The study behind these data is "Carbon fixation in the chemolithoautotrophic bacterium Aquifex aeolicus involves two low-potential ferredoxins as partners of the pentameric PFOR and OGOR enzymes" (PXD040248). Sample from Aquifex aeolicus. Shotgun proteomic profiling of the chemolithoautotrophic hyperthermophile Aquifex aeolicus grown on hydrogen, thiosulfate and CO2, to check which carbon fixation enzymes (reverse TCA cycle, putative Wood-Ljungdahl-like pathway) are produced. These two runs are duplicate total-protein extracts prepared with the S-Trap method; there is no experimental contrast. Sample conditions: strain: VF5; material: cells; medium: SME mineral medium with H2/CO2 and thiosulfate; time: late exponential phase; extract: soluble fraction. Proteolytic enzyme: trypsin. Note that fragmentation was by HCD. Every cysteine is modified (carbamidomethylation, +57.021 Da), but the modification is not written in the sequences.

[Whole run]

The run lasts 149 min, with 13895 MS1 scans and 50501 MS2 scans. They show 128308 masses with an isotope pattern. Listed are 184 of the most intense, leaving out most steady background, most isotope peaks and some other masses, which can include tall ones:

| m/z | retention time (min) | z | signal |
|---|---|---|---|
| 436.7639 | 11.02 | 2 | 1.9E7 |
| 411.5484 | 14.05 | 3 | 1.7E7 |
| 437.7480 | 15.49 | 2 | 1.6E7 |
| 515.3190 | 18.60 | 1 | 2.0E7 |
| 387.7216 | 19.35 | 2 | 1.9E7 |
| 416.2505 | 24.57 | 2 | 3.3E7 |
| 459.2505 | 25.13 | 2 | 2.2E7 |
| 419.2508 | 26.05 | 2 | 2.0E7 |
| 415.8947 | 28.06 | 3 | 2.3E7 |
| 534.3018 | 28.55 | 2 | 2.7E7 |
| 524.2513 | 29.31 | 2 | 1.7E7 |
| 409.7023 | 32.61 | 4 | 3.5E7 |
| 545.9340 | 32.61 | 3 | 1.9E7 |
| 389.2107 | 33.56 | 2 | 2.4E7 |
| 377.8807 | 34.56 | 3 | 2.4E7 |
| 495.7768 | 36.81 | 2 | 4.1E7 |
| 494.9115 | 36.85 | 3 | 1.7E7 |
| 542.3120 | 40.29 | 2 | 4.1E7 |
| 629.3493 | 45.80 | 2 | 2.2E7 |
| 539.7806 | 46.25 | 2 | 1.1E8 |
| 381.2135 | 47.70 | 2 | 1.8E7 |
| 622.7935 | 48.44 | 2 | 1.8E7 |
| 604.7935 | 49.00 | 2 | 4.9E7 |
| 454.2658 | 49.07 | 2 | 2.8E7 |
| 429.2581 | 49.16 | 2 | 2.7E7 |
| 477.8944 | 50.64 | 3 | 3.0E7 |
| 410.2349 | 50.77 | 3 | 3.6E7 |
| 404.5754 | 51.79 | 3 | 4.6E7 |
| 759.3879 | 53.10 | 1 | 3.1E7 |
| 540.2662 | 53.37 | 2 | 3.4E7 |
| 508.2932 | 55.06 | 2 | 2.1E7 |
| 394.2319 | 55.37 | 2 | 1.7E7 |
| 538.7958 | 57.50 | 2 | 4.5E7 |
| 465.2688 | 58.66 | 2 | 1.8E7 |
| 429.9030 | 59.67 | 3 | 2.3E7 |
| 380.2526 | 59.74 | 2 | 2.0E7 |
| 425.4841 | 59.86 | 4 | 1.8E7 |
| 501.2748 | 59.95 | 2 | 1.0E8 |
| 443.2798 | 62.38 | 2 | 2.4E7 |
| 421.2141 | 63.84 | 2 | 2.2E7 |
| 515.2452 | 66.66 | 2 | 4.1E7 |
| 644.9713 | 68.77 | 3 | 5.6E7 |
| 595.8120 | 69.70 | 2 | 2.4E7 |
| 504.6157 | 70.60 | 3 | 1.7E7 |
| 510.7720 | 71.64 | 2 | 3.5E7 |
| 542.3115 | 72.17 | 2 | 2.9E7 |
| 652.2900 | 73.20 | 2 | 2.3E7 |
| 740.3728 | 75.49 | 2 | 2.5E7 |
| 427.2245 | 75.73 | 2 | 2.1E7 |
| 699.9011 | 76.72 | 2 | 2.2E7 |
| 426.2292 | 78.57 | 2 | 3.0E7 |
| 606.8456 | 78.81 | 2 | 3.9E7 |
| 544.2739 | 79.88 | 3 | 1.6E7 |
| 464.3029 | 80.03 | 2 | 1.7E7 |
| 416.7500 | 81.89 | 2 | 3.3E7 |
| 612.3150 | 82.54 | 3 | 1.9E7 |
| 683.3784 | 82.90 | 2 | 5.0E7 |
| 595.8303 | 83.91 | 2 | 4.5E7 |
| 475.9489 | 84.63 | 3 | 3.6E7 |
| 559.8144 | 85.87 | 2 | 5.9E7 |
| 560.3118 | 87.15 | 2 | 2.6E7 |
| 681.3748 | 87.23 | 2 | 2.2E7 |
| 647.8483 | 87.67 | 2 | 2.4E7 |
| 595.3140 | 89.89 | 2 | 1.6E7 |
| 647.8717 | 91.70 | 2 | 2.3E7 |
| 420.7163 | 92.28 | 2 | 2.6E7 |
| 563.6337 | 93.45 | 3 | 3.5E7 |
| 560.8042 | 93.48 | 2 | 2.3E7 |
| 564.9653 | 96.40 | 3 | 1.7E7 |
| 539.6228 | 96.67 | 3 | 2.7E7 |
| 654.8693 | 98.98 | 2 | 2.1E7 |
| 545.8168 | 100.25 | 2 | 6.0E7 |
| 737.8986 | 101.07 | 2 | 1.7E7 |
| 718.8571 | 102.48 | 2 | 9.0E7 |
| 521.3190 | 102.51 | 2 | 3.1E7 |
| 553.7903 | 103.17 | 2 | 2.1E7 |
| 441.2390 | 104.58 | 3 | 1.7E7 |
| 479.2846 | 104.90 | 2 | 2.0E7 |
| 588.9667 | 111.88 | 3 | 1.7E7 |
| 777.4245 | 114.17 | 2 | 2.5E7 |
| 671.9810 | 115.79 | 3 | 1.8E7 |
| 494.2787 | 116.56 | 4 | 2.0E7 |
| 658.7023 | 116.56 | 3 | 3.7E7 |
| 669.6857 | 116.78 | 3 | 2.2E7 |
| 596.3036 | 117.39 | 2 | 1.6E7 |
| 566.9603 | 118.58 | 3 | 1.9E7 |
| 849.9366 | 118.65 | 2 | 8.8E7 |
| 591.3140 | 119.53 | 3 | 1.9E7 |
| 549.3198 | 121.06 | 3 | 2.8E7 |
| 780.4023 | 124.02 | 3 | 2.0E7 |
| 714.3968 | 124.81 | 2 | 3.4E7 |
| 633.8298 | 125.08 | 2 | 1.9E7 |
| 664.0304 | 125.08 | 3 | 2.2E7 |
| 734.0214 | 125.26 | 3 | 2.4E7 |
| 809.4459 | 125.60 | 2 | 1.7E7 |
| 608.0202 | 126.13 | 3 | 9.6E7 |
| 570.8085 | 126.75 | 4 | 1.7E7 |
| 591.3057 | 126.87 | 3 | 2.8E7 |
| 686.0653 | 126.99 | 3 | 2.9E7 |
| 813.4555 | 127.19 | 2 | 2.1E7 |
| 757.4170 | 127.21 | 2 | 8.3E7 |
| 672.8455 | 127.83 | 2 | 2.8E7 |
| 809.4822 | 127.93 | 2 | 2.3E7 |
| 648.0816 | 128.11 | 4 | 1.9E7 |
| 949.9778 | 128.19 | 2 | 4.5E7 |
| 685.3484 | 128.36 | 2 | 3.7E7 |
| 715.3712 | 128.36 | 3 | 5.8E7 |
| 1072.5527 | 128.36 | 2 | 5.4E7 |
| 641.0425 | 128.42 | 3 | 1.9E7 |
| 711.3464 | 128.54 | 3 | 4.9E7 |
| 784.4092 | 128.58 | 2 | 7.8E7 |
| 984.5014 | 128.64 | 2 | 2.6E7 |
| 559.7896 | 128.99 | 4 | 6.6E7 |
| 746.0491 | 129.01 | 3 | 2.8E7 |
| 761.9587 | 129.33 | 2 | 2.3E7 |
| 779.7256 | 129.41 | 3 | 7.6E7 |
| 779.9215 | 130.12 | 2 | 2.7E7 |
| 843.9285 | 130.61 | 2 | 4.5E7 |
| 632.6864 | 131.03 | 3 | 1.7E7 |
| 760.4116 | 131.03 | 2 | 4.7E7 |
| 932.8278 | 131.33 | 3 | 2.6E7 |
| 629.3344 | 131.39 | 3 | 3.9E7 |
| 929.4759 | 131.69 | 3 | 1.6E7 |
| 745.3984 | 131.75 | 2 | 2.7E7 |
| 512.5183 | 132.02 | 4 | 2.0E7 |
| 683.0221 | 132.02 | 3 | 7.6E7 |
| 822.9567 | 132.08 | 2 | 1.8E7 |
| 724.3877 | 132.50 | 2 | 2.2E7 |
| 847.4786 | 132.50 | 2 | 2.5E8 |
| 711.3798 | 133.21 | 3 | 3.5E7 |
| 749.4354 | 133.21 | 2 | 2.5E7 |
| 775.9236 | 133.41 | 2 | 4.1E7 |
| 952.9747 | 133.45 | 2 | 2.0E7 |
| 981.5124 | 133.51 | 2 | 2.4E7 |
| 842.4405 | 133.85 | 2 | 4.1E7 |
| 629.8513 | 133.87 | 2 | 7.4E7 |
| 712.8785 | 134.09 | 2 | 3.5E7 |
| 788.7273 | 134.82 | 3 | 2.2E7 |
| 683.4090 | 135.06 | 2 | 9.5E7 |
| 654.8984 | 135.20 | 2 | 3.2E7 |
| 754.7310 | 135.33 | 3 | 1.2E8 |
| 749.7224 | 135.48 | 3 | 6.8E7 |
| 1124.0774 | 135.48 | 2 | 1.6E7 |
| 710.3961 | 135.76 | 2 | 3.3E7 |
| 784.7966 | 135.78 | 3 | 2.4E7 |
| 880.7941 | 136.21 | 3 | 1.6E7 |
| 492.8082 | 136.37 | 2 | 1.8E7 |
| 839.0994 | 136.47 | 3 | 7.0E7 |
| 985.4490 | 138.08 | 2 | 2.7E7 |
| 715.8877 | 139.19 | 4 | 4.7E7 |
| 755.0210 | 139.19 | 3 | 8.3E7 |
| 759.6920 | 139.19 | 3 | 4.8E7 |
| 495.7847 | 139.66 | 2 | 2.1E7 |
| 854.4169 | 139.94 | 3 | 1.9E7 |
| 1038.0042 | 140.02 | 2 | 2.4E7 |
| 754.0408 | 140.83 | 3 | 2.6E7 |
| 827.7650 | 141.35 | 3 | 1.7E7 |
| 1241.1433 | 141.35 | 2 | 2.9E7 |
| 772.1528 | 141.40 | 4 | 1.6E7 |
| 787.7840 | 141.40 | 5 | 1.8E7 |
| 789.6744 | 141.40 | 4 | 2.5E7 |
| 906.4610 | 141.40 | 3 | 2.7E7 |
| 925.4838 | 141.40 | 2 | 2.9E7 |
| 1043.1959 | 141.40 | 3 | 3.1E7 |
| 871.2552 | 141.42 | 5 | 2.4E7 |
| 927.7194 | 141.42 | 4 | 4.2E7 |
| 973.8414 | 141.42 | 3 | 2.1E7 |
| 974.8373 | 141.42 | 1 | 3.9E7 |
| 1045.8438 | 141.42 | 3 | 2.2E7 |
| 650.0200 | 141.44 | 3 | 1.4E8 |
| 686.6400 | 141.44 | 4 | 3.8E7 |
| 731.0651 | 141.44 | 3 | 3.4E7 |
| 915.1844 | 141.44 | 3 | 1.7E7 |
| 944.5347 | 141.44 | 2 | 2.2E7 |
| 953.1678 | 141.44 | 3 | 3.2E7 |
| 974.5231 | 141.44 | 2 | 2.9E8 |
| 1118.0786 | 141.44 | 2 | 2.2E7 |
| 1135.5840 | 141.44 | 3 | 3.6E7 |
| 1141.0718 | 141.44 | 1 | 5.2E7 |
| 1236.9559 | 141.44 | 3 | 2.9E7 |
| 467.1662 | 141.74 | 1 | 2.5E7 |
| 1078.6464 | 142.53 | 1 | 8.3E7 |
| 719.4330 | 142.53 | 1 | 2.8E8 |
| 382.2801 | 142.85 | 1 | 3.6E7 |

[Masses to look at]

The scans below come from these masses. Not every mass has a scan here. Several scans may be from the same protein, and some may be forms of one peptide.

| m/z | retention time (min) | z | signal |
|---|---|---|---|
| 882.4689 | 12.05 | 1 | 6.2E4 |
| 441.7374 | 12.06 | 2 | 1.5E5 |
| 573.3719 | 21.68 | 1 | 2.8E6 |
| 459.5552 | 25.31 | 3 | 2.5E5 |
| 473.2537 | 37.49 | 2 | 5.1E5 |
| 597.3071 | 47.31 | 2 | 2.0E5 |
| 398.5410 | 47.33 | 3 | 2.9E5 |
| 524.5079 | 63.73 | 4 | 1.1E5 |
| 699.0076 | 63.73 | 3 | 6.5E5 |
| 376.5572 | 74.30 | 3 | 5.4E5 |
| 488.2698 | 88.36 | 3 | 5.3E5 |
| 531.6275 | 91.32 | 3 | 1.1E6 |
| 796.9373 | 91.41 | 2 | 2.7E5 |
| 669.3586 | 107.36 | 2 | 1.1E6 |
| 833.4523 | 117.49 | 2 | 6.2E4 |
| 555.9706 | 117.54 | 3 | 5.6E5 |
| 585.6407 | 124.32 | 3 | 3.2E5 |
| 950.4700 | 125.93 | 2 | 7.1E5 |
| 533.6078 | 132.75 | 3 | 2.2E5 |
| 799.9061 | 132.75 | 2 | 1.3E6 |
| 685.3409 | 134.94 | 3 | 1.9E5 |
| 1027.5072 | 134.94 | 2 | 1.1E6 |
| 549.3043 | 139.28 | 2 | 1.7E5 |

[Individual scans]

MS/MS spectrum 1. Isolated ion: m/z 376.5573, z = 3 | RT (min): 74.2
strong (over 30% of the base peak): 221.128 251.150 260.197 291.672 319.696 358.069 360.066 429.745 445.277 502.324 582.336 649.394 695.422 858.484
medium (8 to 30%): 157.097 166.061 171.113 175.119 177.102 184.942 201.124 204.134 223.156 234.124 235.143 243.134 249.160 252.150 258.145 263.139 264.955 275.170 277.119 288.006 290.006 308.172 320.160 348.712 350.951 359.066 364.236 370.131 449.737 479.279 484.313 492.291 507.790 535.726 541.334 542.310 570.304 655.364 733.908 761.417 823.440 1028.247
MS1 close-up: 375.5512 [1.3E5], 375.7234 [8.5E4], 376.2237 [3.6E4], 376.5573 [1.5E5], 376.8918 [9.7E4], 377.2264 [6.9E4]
Match: LGVYLHGLAGK, firm, 99%
Fragment assignments: 171.113 [b2] | 204.134 [y2] | 258.145 [y3-NH3] | 275.170 [y3] | 291.672 [y6++] | 308.172 [internal LHG] | 320.160 [internal GVY] | 429.745 [y8++] | 445.277 [y5] | 479.279 [y9++] | 507.790 [y10++] | 582.336 [y6] | 695.422 [y7] | 858.484 [y8]

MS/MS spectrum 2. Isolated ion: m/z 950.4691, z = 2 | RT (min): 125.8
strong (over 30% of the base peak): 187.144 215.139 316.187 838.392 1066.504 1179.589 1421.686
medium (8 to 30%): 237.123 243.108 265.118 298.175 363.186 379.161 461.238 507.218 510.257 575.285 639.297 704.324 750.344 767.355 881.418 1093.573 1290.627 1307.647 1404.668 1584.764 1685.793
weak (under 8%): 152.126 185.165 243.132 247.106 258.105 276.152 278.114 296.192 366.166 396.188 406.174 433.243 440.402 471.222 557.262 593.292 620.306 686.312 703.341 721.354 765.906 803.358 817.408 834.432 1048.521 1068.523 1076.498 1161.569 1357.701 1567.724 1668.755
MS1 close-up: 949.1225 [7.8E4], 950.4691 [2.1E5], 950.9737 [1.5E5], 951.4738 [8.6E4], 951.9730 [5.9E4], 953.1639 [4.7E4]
Match: TITYNQIDIAQEFSEK, firm, 99%
Fragment assignments: 187.144 [a2] | 215.139 [b2] | 237.123 [internal TY-CO] | 243.108 [internal NQ] | 247.106 [internal TY-H2O] | 265.118 [internal TY] | 276.152 [y2] | 278.114 [internal YN] | 298.175 [b3-H2O] | 316.187 [b3] | 363.186 [y3] | 379.161 [internal TYN] | 406.174 [internal YNQ] | 461.238 [b4-H2O] | 471.222 [internal NQID] | 507.218 [internal TYNQ] | 510.257 [y4] | 575.285 [b5-H2O] | 593.292 [b5] | 639.297 [y5] | 703.341 [b6-H2O] | 704.324 [b6-NH3] | 721.354 [b6] | 767.355 [y6] | 817.408 [b7-NH3] | 834.432 [b7] | 838.392 [y7] | 1066.504 [y9] | 1161.569 [y10-H2O] | 1179.589 [y10] | 1290.627 [y11-NH3] | 1307.647 [y11] | 1404.668 [y12-NH3] | 1421.686 [y12] | 1567.724 [y13-NH3] | 1584.764 [y13] | 1668.755 [y14-NH3] | 1685.793 [y14]

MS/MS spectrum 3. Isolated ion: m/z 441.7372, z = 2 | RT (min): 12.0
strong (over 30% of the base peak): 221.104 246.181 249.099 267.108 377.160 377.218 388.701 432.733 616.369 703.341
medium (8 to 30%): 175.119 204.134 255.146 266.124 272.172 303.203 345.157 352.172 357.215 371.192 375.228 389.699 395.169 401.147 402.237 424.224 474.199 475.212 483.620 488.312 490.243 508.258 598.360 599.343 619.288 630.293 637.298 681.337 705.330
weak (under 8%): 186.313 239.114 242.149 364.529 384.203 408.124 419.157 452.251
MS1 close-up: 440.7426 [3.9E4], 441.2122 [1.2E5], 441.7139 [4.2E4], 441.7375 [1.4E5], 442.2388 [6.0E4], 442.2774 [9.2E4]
Match: EHQIEVK, firm, 99%
Fragment assignments: 239.114 [a2] | 242.149 [internal QI] | 246.181 [y2] | 249.099 [b2-H2O] | 266.124 [internal HQ] | 267.108 [b2] | 357.215 [y3-H2O] | 371.192 [internal QIE] | 375.228 [y3] | 377.160 [b3-H2O] | 377.218 [y6++] | 395.169 [b3] | 432.733 [parent-H2O++] | 488.312 [y4] | 490.243 [b4-H2O] | 508.258 [b4] | 598.360 [y5-H2O] | 599.343 [y5-NH3] | 616.369 [y5] | 619.288 [b5-H2O] | 637.298 [b5]

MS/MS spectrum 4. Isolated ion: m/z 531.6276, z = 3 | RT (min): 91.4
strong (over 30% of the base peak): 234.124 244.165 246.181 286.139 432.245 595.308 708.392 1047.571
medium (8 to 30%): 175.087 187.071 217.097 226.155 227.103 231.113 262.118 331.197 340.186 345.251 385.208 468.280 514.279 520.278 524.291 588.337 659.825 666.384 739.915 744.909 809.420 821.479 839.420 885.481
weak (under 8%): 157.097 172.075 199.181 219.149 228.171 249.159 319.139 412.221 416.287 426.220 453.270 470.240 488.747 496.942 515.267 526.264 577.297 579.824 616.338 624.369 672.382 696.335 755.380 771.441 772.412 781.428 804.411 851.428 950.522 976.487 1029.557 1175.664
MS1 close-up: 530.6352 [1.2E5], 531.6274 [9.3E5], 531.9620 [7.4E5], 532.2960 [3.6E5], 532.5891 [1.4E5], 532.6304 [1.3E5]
Match: NFGVKPELIYTSPK, firm, 99%
Fragment assignments: 157.097 [y3-H2O++] | 226.155 [y2-H2O] | 227.103 [internal PE] | 228.171 [internal VK] | 234.124 [a2] | 244.165 [y2] | 262.118 [b2] | 286.139 [internal TSP] | 319.139 [b3] | 331.197 [y3] | 340.186 [internal PEL] | 432.245 [y4] | 453.270 [internal PELI] | 468.280 [internal KPEL] | 524.291 [y9++] | 577.297 [y5-H2O] | 579.824 [y10-NH3++] | 588.337 [y10++] | 595.308 [y5] | 616.338 [internal PELIY] | 666.384 [y12++] | 708.392 [y6] | 739.915 [y13++] | 821.479 [y7] | 885.481 [b8] | 950.522 [y8] | 1029.557 [y9-H2O] | 1047.571 [y9] | 1175.664 [y10]

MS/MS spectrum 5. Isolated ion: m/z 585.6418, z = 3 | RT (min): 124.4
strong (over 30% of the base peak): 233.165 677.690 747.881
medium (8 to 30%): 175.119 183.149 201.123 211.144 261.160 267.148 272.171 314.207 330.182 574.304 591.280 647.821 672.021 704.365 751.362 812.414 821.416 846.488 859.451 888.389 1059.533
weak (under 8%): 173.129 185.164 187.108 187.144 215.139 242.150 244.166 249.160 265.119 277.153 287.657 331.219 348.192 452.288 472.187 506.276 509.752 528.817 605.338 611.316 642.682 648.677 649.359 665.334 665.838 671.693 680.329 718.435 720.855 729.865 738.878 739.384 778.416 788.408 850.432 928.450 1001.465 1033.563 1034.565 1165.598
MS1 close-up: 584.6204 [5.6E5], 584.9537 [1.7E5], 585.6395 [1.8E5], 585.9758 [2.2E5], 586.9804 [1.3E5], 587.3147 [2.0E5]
Match: LFSLLYLSEDNERR, firm, 99%
Fragment assignments: 173.129 [internal SL-CO] | 175.119 [y1] | 201.123 [internal SL] | 233.165 [a2] | 249.160 [internal LY-CO] | 261.160 [b2] | 277.153 [internal LY] | 287.657 [y4++] | 314.207 [internal SLL] | 330.182 [b3-H2O] | 331.219 [y2] | 348.192 [b3] | 509.752 [y8++] | 574.304 [y4] | 591.280 [y9++] | 647.821 [y10++] | 704.365 [y11++] | 738.878 [y12-H2O++] | 739.384 [y12-H2O++ isotope] | 747.881 [y12++] | 812.414 [y13-H2O++] | 821.416 [y13++] | 888.389 [y7-NH3] | 1001.465 [y8-NH3]

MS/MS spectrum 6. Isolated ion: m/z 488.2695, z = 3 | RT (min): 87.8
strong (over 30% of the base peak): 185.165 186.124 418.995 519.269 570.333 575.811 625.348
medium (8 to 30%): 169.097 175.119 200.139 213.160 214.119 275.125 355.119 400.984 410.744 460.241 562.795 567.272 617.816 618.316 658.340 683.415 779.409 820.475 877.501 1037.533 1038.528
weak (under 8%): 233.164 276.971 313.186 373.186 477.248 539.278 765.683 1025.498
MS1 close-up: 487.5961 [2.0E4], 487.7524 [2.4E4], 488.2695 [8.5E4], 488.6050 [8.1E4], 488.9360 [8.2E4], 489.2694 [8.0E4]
Match: NVVLCGHLPNLAR, firm, 99%
Fragment assignments: 175.119 [y1] | 185.165 [internal VL-CO] | 186.124 [a2] | 213.160 [internal VL] | 214.119 [b2] | 313.186 [b3] | 355.119 [internal CGH] | 410.744 [y7++] | 519.269 [y9++] | 570.333 [y5] | 575.811 [y10++] | 625.348 [y11++] | 683.415 [y6] | 820.475 [y7] | 877.501 [y8] | 1037.533 [y9] | 1038.528 [y9 isotope]

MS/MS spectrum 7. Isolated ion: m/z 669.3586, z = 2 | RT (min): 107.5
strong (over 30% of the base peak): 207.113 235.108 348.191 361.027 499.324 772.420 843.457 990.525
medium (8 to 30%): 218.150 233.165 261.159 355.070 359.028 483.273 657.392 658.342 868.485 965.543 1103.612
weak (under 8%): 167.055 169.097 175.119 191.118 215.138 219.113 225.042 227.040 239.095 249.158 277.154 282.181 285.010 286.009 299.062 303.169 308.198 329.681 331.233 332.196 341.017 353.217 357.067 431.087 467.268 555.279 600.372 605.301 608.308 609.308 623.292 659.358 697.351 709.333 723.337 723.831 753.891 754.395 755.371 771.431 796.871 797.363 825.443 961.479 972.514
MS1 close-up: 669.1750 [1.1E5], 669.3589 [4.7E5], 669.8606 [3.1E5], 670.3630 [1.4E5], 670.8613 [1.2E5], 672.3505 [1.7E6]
Match: AYLFADGTPALAK, firm, 99%
Fragment assignments: 169.097 [internal PA] | 191.118 [internal FA-CO] | 207.113 [a2] | 218.150 [y2] | 219.113 [internal FA] | 233.165 [internal LF-CO] | 235.108 [b2] | 249.158 [internal YL-CO] | 261.159 [internal LF] | 277.154 [internal YL] | 282.181 [internal PAL] | 331.233 [y3] | 332.196 [internal LFA] | 348.191 [b3] | 353.217 [internal PALA] | 499.324 [y5] | 600.372 [y6] | 657.392 [y7] | 772.420 [y8] | 825.443 [y9-H2O] | 843.457 [y9] | 972.514 [y10-H2O] | 990.525 [y10] | 1103.612 [y11]

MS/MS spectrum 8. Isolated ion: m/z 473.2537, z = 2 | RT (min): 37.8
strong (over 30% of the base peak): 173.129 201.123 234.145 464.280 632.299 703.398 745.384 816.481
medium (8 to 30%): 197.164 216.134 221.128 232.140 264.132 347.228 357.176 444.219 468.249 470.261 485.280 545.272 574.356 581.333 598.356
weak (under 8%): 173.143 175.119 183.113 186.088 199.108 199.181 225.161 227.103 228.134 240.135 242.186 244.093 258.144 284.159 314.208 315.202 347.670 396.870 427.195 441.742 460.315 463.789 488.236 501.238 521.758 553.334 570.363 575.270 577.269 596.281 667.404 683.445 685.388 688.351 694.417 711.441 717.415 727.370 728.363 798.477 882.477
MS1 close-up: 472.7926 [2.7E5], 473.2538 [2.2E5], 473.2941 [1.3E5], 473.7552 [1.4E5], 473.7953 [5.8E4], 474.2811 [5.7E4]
Match: TVISTPDGR, firm, 99%
Fragment assignments: 173.129 [a2] | 175.119 [y1] | 183.113 [b2-H2O] | 199.108 [internal TP] | 201.123 [b2] | 232.140 [y2] | 264.132 [y5-H2O++] | 314.208 [b3] | 427.195 [y4-NH3] | 444.219 [y4] | 545.272 [y5] | 581.333 [b6-H2O] | 632.299 [y6] | 727.370 [y7-H2O] | 728.363 [y7-NH3] | 745.384 [y7]
Looks chimeric with: KIENLISK (2+, m/z 472.79): 234.145 [y2] | 242.186 [b2] | 347.228 [y3] | 460.315 [y4] | 574.356 [y5] | 598.356 [b5] | 703.398 [y6] | 711.441 [b6] | 798.477 [b7] | 816.481 [y7]

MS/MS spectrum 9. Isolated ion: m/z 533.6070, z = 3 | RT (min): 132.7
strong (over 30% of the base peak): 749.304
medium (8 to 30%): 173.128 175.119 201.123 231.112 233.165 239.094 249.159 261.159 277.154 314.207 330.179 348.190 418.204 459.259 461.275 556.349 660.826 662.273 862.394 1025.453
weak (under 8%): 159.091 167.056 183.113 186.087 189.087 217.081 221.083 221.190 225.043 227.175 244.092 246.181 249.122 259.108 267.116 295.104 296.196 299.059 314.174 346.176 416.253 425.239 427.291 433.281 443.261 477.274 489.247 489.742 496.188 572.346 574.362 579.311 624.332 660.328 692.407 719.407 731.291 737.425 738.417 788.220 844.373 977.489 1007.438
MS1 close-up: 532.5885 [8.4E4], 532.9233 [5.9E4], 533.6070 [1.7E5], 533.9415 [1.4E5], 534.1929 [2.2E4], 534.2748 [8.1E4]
Relative to scan 5, the neutral mass is about 156.10 Da lighter. The peaks in common include that scan's b2, b3 and y1. Shifted by that mass: scan 5's y4 to 418.204 (y3 here).
Match: LFSLLYLSEDNER, firm, 99%
Fragment assignments: 173.128 [internal SL-CO] | 175.119 [y1] | 183.113 [internal SL-H2O] | 189.087 [internal SE-CO] | 201.123 [internal SL] | 217.081 [internal SE] | 227.175 [internal LL] | 233.165 [a2] | 244.092 [internal NE] | 249.159 [internal LY-CO] | 261.159 [b2] | 267.116 [y4++] | 277.154 [internal LY] | 296.196 [internal SLL-H2O] | 314.207 [internal SLL] | 330.179 [b3-H2O] | 348.190 [b3] | 418.204 [y3] | 433.281 [a4] | 443.261 [b4-H2O] | 461.275 [b4] | 477.274 [internal SLLY] | 556.349 [b5-H2O] | 574.362 [b5] | 660.826 [y11-H2O++] | 662.273 [y5] | 719.407 [b6-H2O] | 731.291 [y6-H2O] | 737.425 [b6] | 749.304 [y6] | 844.373 [y7-H2O] | 862.394 [y7] | 1007.438 [y8-H2O] | 1025.453 [y8]

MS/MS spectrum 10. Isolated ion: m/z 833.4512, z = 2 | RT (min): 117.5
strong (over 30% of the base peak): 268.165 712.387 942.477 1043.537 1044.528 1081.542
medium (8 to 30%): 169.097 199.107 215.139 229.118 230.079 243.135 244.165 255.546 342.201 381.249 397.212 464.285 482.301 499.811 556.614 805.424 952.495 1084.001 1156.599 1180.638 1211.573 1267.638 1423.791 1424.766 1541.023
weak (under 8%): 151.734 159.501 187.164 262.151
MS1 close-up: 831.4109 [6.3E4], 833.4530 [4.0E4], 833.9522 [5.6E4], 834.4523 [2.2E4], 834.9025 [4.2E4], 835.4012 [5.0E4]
Match: EIPAVLTPHIGEFSR, good, 90%
Fragment assignments: 169.097 [internal PA] | 199.107 [internal TP] | 215.139 [a2] | 243.135 [b2] | 262.151 [y2] | 268.165 [internal PAV] | 381.249 [internal IPAV] | 482.301 [internal PAVLT] | 712.387 [y13++] | 942.477 [y8] | 1043.537 [y9] | 1156.599 [y10] | 1423.791 [y13]

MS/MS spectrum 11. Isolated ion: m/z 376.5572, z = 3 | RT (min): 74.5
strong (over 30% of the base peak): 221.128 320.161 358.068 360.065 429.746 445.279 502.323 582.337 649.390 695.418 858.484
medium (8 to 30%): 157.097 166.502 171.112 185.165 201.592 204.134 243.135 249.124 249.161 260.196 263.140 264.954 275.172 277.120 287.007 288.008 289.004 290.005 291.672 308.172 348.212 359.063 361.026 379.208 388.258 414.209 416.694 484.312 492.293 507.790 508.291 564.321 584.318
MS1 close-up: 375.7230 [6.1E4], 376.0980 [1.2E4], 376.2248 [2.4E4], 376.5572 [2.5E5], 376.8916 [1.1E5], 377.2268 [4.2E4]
The same precursor as scan 1 and at about the same time. The peaks in common include scan 1's y3, y5, y6, y6++, y7, y8, y8++ and y10++.
Match: LGVYLHGLAGK, firm, 99%
Fragment assignments: 171.112 [b2] | 204.134 [y2] | 275.172 [y3] | 291.672 [y6++] | 308.172 [internal LHG] | 320.161 [internal GVY] | 348.212 [y7++] | 379.208 [internal HGLA] | 388.258 [y4] | 429.746 [y8++] | 445.279 [y5] | 507.790 [y10++] | 508.291 [y10++ isotope] | 582.337 [y6] | 695.418 [y7] | 858.484 [y8]

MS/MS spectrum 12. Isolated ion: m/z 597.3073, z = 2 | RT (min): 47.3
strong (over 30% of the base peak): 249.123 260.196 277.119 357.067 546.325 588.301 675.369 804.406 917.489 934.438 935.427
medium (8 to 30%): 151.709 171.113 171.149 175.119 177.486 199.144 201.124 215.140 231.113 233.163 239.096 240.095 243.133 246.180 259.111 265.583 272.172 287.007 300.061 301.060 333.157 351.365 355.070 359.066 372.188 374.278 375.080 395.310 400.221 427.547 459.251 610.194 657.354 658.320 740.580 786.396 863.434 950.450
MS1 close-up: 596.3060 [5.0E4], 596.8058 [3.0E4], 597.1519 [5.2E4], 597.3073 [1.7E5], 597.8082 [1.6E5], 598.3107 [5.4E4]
Match: EFLEEGDKVK, firm, 99%
Fragment assignments: 215.140 [internal LE-CO] | 243.133 [internal LE] | 246.180 [y2] | 249.123 [a2] | 259.111 [b2-H2O] | 277.119 [b2] | 372.188 [b3-H2O] | 374.278 [y3] | 400.221 [internal GDKV] | 459.251 [y8++] | 546.325 [y5] | 588.301 [parent-H2O++] | 657.354 [y6-H2O] | 675.369 [y6] | 786.396 [y7-H2O] | 804.406 [y7] | 917.489 [y8]

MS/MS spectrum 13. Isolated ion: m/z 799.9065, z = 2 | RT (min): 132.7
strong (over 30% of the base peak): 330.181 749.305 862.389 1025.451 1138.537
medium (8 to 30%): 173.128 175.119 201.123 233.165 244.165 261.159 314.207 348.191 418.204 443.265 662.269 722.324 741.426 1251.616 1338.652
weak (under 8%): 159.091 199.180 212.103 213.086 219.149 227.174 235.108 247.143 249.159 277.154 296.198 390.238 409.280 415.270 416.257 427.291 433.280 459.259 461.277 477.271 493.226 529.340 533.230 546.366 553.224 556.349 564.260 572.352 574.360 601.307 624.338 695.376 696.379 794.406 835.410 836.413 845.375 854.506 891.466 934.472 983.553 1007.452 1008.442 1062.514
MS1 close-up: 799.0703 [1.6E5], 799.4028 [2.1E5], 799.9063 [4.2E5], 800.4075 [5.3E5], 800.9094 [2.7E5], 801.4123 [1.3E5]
The same neutral mass as scan 9, in a different charge state and at about the same time. The peaks in common include scan 9's b4, b5, y1, y3, y5, y6, y7 and y8.
Match: LFSLLYLSEDNER, firm, 99%
Fragment assignments: 173.128 [internal SL-CO] | 175.119 [y1] | 199.180 [internal LL-CO] | 201.123 [internal SL] | 227.174 [internal LL] | 233.165 [a2] | 235.108 [internal FS] | 249.159 [internal LY-CO] | 261.159 [b2] | 277.154 [internal LY] | 296.198 [internal SLL-H2O] | 314.207 [internal SLL] | 330.181 [b3-H2O] | 348.191 [b3] | 390.238 [internal LLY] | 418.204 [y3] | 433.280 [a4] | 443.265 [b4-H2O] | 461.277 [b4] | 477.271 [internal SLLY] | 493.226 [internal YLSE] | 533.230 [y4] | 546.366 [a5] | 556.349 [b5-H2O] | 574.360 [b5] | 662.269 [y5] | 749.305 [y6] | 862.389 [y7] | 1025.451 [y8] | 1138.537 [y9] | 1251.616 [y10] | 1338.652 [y11]

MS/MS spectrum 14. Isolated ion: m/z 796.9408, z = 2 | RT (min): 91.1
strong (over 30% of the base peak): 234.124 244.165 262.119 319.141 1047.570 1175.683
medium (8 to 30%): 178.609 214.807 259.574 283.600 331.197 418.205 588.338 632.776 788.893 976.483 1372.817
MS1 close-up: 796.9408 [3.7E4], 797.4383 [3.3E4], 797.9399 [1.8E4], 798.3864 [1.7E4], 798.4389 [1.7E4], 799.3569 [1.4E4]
The same neutral mass as scan 4, at another charge and at about the same time. The peaks in common include that scan's b2, b3, y2, y3, y9, y10 and y10++.
Match: NFGVKPELIYTSPK, good, 90%
Fragment assignments: 234.124 [a2] | 244.165 [y2] | 262.119 [b2] | 319.141 [b3] | 331.197 [y3] | 418.205 [b4] | 588.338 [y10++] | 1047.570 [y9] | 1175.683 [y10]

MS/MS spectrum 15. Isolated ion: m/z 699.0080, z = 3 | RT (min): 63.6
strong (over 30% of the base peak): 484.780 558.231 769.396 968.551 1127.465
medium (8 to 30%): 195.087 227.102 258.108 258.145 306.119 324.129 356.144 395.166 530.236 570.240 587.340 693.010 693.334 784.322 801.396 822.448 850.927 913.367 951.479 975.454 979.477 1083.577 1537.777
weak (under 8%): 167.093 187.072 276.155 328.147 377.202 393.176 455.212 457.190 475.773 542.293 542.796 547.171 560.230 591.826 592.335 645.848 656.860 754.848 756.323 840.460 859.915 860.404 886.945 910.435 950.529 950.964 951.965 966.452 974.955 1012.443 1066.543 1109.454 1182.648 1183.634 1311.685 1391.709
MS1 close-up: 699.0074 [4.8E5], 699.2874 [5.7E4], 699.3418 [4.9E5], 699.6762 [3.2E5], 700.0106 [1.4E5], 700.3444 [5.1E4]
Match: HGEAYPEEVDPQRPLTEK, firm, 99%
Fragment assignments: 167.093 [a2] | 187.072 [internal GE] | 195.087 [b2] | 227.102 [internal PE] | 258.108 [internal GEA] | 258.145 [y2-H2O] | 276.155 [y2] | 306.119 [b3-H2O] | 324.129 [b3] | 328.147 [b6++] | 356.144 [internal PEE] | 377.202 [y3] | 395.166 [b4] | 455.212 [internal PEEV] | 457.190 [b8++] | 475.773 [y8-H2O++] | 484.780 [y8++] | 530.236 [a5] | 542.293 [y9++] | 542.796 [y9++ isotope] | 558.231 [b5] | 570.240 [internal PEEVD] | 587.340 [y5] | 591.826 [y10++] | 693.010 [parent-H2O+++] | 693.334 [parent-NH3+++] | 754.848 [b13++] | 769.396 [y13++] | 784.322 [b7] | 850.927 [y14++] | 859.915 [b15++] | 910.435 [b16++] | 913.367 [b8] | 950.964 [y16++] | 966.452 [b17-NH3++] | 968.551 [y8] | 974.955 [b17++] | 975.454 [b17++ isotope] | 979.477 [y17++] | 1012.443 [b9] | 1066.543 [y9-NH3] | 1083.577 [y9] | 1109.454 [b10-H2O] | 1127.465 [b10] | 1182.648 [y10] | 1311.685 [y11] | 1537.777 [y13]

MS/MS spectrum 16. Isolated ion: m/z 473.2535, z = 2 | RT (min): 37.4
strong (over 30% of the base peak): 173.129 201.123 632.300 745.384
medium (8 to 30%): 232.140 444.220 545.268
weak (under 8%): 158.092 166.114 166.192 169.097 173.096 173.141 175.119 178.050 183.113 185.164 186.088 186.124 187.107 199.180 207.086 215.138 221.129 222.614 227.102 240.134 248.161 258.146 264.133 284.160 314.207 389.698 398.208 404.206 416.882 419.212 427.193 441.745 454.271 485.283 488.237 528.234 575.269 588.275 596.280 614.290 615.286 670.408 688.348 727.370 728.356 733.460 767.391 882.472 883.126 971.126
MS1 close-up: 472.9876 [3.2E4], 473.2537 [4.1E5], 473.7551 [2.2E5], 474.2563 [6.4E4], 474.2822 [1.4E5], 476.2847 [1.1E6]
The same precursor as scan 8 and at about the same time. The peaks in common include that scan's b2, b3, y1, y2, y4, y5, y6 and y7.
Match: TVISTPDGR, firm, 99%
Fragment assignments: 158.092 [y1-NH3] | 173.129 [a2] | 175.119 [y1] | 183.113 [b2-H2O] | 201.123 [b2] | 222.614 [y4++] | 232.140 [y2] | 264.133 [y5-H2O++] | 314.207 [b3] | 427.193 [y4-NH3] | 444.220 [y4] | 545.268 [y5] | 614.290 [y6-H2O] | 632.300 [y6] | 727.370 [y7-H2O] | 728.356 [y7-NH3] | 745.384 [y7]

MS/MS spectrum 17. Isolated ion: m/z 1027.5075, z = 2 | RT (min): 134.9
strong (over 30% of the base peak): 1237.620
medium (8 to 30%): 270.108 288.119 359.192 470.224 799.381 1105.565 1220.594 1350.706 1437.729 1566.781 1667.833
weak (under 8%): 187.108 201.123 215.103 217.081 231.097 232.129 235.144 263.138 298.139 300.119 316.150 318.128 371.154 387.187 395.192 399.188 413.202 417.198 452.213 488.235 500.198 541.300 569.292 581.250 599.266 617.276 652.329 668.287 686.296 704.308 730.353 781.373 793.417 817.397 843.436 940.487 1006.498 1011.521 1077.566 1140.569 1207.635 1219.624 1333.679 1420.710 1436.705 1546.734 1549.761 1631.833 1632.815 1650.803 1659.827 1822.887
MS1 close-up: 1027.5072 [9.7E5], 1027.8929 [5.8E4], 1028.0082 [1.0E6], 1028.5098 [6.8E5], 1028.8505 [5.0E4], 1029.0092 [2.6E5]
Match: ATDVTESLPEAFREIYVN, firm, 99%
Fragment assignments: 201.123 [internal VT] | 215.103 [y2-NH3] | 217.081 [internal TD] | 231.097 [internal TE] | 232.129 [y2] | 235.144 [internal YV-CO] | 263.138 [internal YV] | 270.108 [b3-H2O] | 288.119 [b3] | 298.139 [internal PEA] | 300.119 [internal TES-H2O] | 316.150 [internal TDV] | 318.128 [internal TES] | 359.192 [a4] | 387.187 [b4] | 395.192 [y3] | 417.198 [internal TDVT] | 470.224 [b5-H2O] | 488.235 [b5] | 599.266 [b6-H2O] | 617.276 [b6] | 686.296 [b7-H2O] | 704.308 [b7] | 730.353 [internal PEAFRE] | 793.417 [y6] | 799.381 [b8-H2O] | 817.397 [b8] | 940.487 [y7] | 1011.521 [y8] | 1140.569 [y9] | 1220.594 [y10-NH3] | 1237.620 [y10] | 1333.679 [y11-NH3] | 1350.706 [y11] | 1420.710 [y12-NH3] | 1437.729 [y12] | 1546.734 [b14] | 1549.761 [y13-NH3] | 1566.781 [y13] | 1631.833 [a15] | 1650.803 [y14-NH3] | 1659.827 [b15] | 1667.833 [y14] | 1822.887 [b16]

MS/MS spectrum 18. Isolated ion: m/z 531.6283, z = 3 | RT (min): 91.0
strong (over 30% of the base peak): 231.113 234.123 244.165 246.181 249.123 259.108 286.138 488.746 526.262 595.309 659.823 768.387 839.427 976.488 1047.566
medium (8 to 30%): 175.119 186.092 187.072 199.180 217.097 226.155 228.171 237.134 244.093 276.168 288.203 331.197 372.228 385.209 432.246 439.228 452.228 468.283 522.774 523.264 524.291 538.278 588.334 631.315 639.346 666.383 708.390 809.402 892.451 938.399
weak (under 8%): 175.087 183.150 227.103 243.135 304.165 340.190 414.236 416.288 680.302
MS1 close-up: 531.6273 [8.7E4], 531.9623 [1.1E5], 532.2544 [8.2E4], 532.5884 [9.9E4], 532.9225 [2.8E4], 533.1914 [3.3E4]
Same precursor as scan 4 and at about the same time. Recurring here: that scan's y3, y4, y5, y6, y9, y9++, y10++ and y12++.
Match: NFGVKPELIYTSPK, firm, 99%
Fragment assignments: 226.155 [y2-H2O] | 234.123 [a2] | 244.165 [y2] | 286.138 [internal TSP] | 304.165 [internal FGV] | 331.197 [y3] | 414.236 [y4-H2O] | 432.246 [y4] | 468.283 [internal KPEL] | 524.291 [y9++] | 588.334 [y10++] | 595.309 [y5] | 666.383 [y12++] | 708.390 [y6] | 1047.566 [y9]
Looks chimeric with: EFGGEVHAEISYTR (3+, m/z 532.25): 175.119 [y1] | 276.168 [y2] | 439.228 [y3] | 526.262 [y4] | 639.346 [y5] | 768.387 [y6] | 839.427 [y7] | 976.488 [y8]

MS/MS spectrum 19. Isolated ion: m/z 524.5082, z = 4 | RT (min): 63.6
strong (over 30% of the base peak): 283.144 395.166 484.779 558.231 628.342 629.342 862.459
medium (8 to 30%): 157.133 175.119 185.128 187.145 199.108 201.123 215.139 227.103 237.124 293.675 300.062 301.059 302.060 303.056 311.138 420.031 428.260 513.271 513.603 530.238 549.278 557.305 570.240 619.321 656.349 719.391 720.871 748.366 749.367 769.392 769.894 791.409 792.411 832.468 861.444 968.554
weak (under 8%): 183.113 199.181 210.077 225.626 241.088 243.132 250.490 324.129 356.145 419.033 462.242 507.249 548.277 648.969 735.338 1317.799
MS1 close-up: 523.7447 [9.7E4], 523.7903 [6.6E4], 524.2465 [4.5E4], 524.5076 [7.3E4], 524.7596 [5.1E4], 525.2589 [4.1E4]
Same neutral mass as scan 15, in a different charge state and at about the same time. The peaks in common include scan 15's b3, b4, b5, y8, y8++ and y13++.
Match: HGEAYPEEVDPQRPLTEK, good, 90%
Fragment assignments: 324.129 [b3] | 356.145 [internal PEE] | 395.166 [b4] | 484.779 [y8++] | 513.271 [y13+++] | 513.603 [y13+++ isotope] | 530.238 [a5] | 558.231 [b5] | 570.240 [internal PEEVD] | 656.349 [y11++] | 720.871 [y12++] | 769.392 [y13++] | 769.894 [y13++ isotope] | 968.554 [y8]

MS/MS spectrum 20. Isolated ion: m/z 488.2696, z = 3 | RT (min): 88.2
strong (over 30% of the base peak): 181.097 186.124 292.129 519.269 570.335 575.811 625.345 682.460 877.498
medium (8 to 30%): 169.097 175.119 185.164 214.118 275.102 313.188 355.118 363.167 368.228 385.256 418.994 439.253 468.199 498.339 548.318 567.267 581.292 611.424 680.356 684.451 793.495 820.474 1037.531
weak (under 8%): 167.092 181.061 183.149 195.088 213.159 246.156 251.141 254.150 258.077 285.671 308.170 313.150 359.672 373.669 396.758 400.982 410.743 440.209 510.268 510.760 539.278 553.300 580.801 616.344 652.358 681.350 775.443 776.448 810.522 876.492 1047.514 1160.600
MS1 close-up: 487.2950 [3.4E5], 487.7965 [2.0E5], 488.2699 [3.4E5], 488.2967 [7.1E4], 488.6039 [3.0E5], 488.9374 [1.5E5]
Same precursor as scan 6 and at about the same time. The peaks in common include that scan's y5, y7, y7++, y8, y9, y9++, y10++ and y11++.
Match: NVVLCGHLPNLAR, firm, 99%
Fragment assignments: 167.092 [internal GH-CO] | 175.119 [y1] | 185.164 [internal VL-CO] | 186.124 [a2] | 195.088 [internal GH] | 213.159 [internal VL] | 214.118 [b2] | 246.156 [y2] | 285.671 [y5++] | 308.170 [internal GHL] | 313.188 [b3] | 355.118 [internal CGH] | 410.743 [y7++] | 439.253 [y8++] | 468.199 [internal LCGH] | 510.760 [y9-NH3++] | 519.269 [y9++] | 570.335 [y5] | 575.811 [y10++] | 625.345 [y11++] | 820.474 [y7] | 877.498 [y8] | 1037.531 [y9]

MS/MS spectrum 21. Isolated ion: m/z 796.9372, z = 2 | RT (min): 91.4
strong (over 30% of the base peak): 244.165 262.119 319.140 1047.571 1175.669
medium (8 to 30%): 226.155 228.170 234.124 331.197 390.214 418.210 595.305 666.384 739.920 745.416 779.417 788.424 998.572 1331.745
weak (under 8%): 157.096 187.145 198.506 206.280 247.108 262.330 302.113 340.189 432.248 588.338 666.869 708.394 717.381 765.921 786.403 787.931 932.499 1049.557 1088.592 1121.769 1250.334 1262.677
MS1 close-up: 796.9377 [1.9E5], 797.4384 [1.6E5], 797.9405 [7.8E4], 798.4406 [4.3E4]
Same neutral mass as scan 4, at another charge and at about the same time. Shared peaks include that scan's y4, y5, y6, y9, y10, y10++, y12++ and y13++.
Match: NFGVKPELIYTSPK, firm, 99%
Fragment assignments: 157.096 [internal GV] | 226.155 [y2-H2O] | 228.170 [internal VK] | 234.124 [a2] | 244.165 [y2] | 262.119 [b2] | 302.113 [b3-NH3] | 319.140 [b3] | 331.197 [y3] | 340.189 [internal PEL] | 390.214 [a4] | 418.210 [b4] | 432.248 [y4] | 588.338 [y10++] | 595.305 [y5] | 666.384 [y12++] | 708.394 [y6] | 717.381 [internal PELIYT] | 739.920 [y13++] | 787.931 [parent-H2O++] | 788.424 [parent-NH3++] | 932.499 [y8-H2O] | 998.572 [b9] | 1047.571 [y9] | 1175.669 [y10] | 1262.677 [b11] | 1331.745 [y12]

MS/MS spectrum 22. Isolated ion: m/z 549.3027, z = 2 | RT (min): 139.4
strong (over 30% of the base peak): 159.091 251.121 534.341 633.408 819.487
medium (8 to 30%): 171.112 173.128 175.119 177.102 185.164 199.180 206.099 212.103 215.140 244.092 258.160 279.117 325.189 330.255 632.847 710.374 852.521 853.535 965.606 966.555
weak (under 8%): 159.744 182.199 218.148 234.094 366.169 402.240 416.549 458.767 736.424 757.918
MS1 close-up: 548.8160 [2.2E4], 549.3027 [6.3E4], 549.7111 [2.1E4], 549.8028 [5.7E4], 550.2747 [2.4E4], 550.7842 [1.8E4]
Match: MFWVFLVR, firm, 99%
Fragment assignments: 159.091 [imm. W] | 175.119 [y1] | 251.121 [a2] | 279.117 [b2] | 534.341 [y4] | 633.408 [y5] | 819.487 [y6] | 966.555 [y7]

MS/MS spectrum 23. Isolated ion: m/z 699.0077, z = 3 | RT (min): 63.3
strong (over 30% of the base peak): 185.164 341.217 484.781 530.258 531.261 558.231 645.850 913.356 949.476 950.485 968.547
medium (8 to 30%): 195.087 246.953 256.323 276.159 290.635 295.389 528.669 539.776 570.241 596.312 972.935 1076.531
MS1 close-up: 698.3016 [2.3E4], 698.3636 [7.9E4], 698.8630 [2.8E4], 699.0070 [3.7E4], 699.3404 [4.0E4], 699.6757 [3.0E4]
The same precursor as scan 15 and at about the same time. Shared peaks include that scan's b2, b5, b8, y2, y8 and y8++.
Match: HGEAYPEEVDPQRPLTEK, good, 90%
Fragment assignments: 195.087 [b2] | 276.159 [y2] | 484.781 [y8++] | 558.231 [b5] | 570.241 [internal PEEVD] | 913.356 [b8] | 968.547 [y8]

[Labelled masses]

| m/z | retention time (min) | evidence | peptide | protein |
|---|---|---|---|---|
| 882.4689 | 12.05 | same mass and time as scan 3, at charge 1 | EHQIEVK | infC |
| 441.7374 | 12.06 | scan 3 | EHQIEVK | infC |
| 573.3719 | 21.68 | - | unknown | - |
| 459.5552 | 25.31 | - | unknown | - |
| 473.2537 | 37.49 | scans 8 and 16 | TVISTPDGR | nnr |
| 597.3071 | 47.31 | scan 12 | EFLEEGDKVK | infC |
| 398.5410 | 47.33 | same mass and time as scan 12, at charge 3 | EFLEEGDKVK | infC |
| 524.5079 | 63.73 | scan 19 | HGEAYPEEVDPQRPLTEK | Phosphohistidine phosphatase SixA (O67234) |
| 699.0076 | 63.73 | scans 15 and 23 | HGEAYPEEVDPQRPLTEK | Phosphohistidine phosphatase SixA (O67234) |
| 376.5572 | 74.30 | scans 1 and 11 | LGVYLHGLAGK | nnr |
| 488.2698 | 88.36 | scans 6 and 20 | NVVLCGHLPNLAR | Phosphohistidine phosphatase SixA (O67234) |
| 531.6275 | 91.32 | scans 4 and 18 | NFGVKPELIYTSPK | Phosphohistidine phosphatase SixA (O67234) |
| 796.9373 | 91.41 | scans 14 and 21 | NFGVKPELIYTSPK | Phosphohistidine phosphatase SixA (O67234) |
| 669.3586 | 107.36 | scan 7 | AYLFADGTPALAK | nnr |
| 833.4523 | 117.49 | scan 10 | EIPAVLTPHIGEFSR | nnr |
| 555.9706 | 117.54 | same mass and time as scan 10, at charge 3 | EIPAVLTPHIGEFSR | nnr |
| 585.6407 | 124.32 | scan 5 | LFSLLYLSEDNERR | Phosphohistidine phosphatase SixA (O67234) |
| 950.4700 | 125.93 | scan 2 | TITYNQIDIAQEFSEK | nnr |
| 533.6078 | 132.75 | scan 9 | LFSLLYLSEDNER | Phosphohistidine phosphatase SixA (O67234) |
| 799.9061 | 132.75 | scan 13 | LFSLLYLSEDNER | Phosphohistidine phosphatase SixA (O67234) |
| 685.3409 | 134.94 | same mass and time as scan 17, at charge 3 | ATDVTESLPEAFREIYVN | nnr |
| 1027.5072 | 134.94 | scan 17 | ATDVTESLPEAFREIYVN | nnr |
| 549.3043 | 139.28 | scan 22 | MFWVFLVR | Phosphohistidine phosphatase SixA (O67234) |

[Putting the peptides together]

- Scans 1, 2, 7, 8, 10, 11, 16 and 17: 6 peptides of Bifunctional NAD(P)H-hydrate repair enzyme Nnr (nnr, O67377). These scans cover residues 363-377, 385-400, 412-433, 459-469 and 482-499 of its 499 residues.
- Scans 3 and 12: 2 peptides of Translation initiation factor IF-3 (infC, O67653). These scans cover residues 84-90 and 112-121 of its 175 residues.
- Scans 4, 5, 6, 9, 13, 14, 15, 18, 19, 20, 21, 22 and 23: 6 peptides of Phosphohistidine phosphatase SixA (aq_1173, O67234). These scans cover residues 1-26, 40-53 and 95-121 of its 149 residues.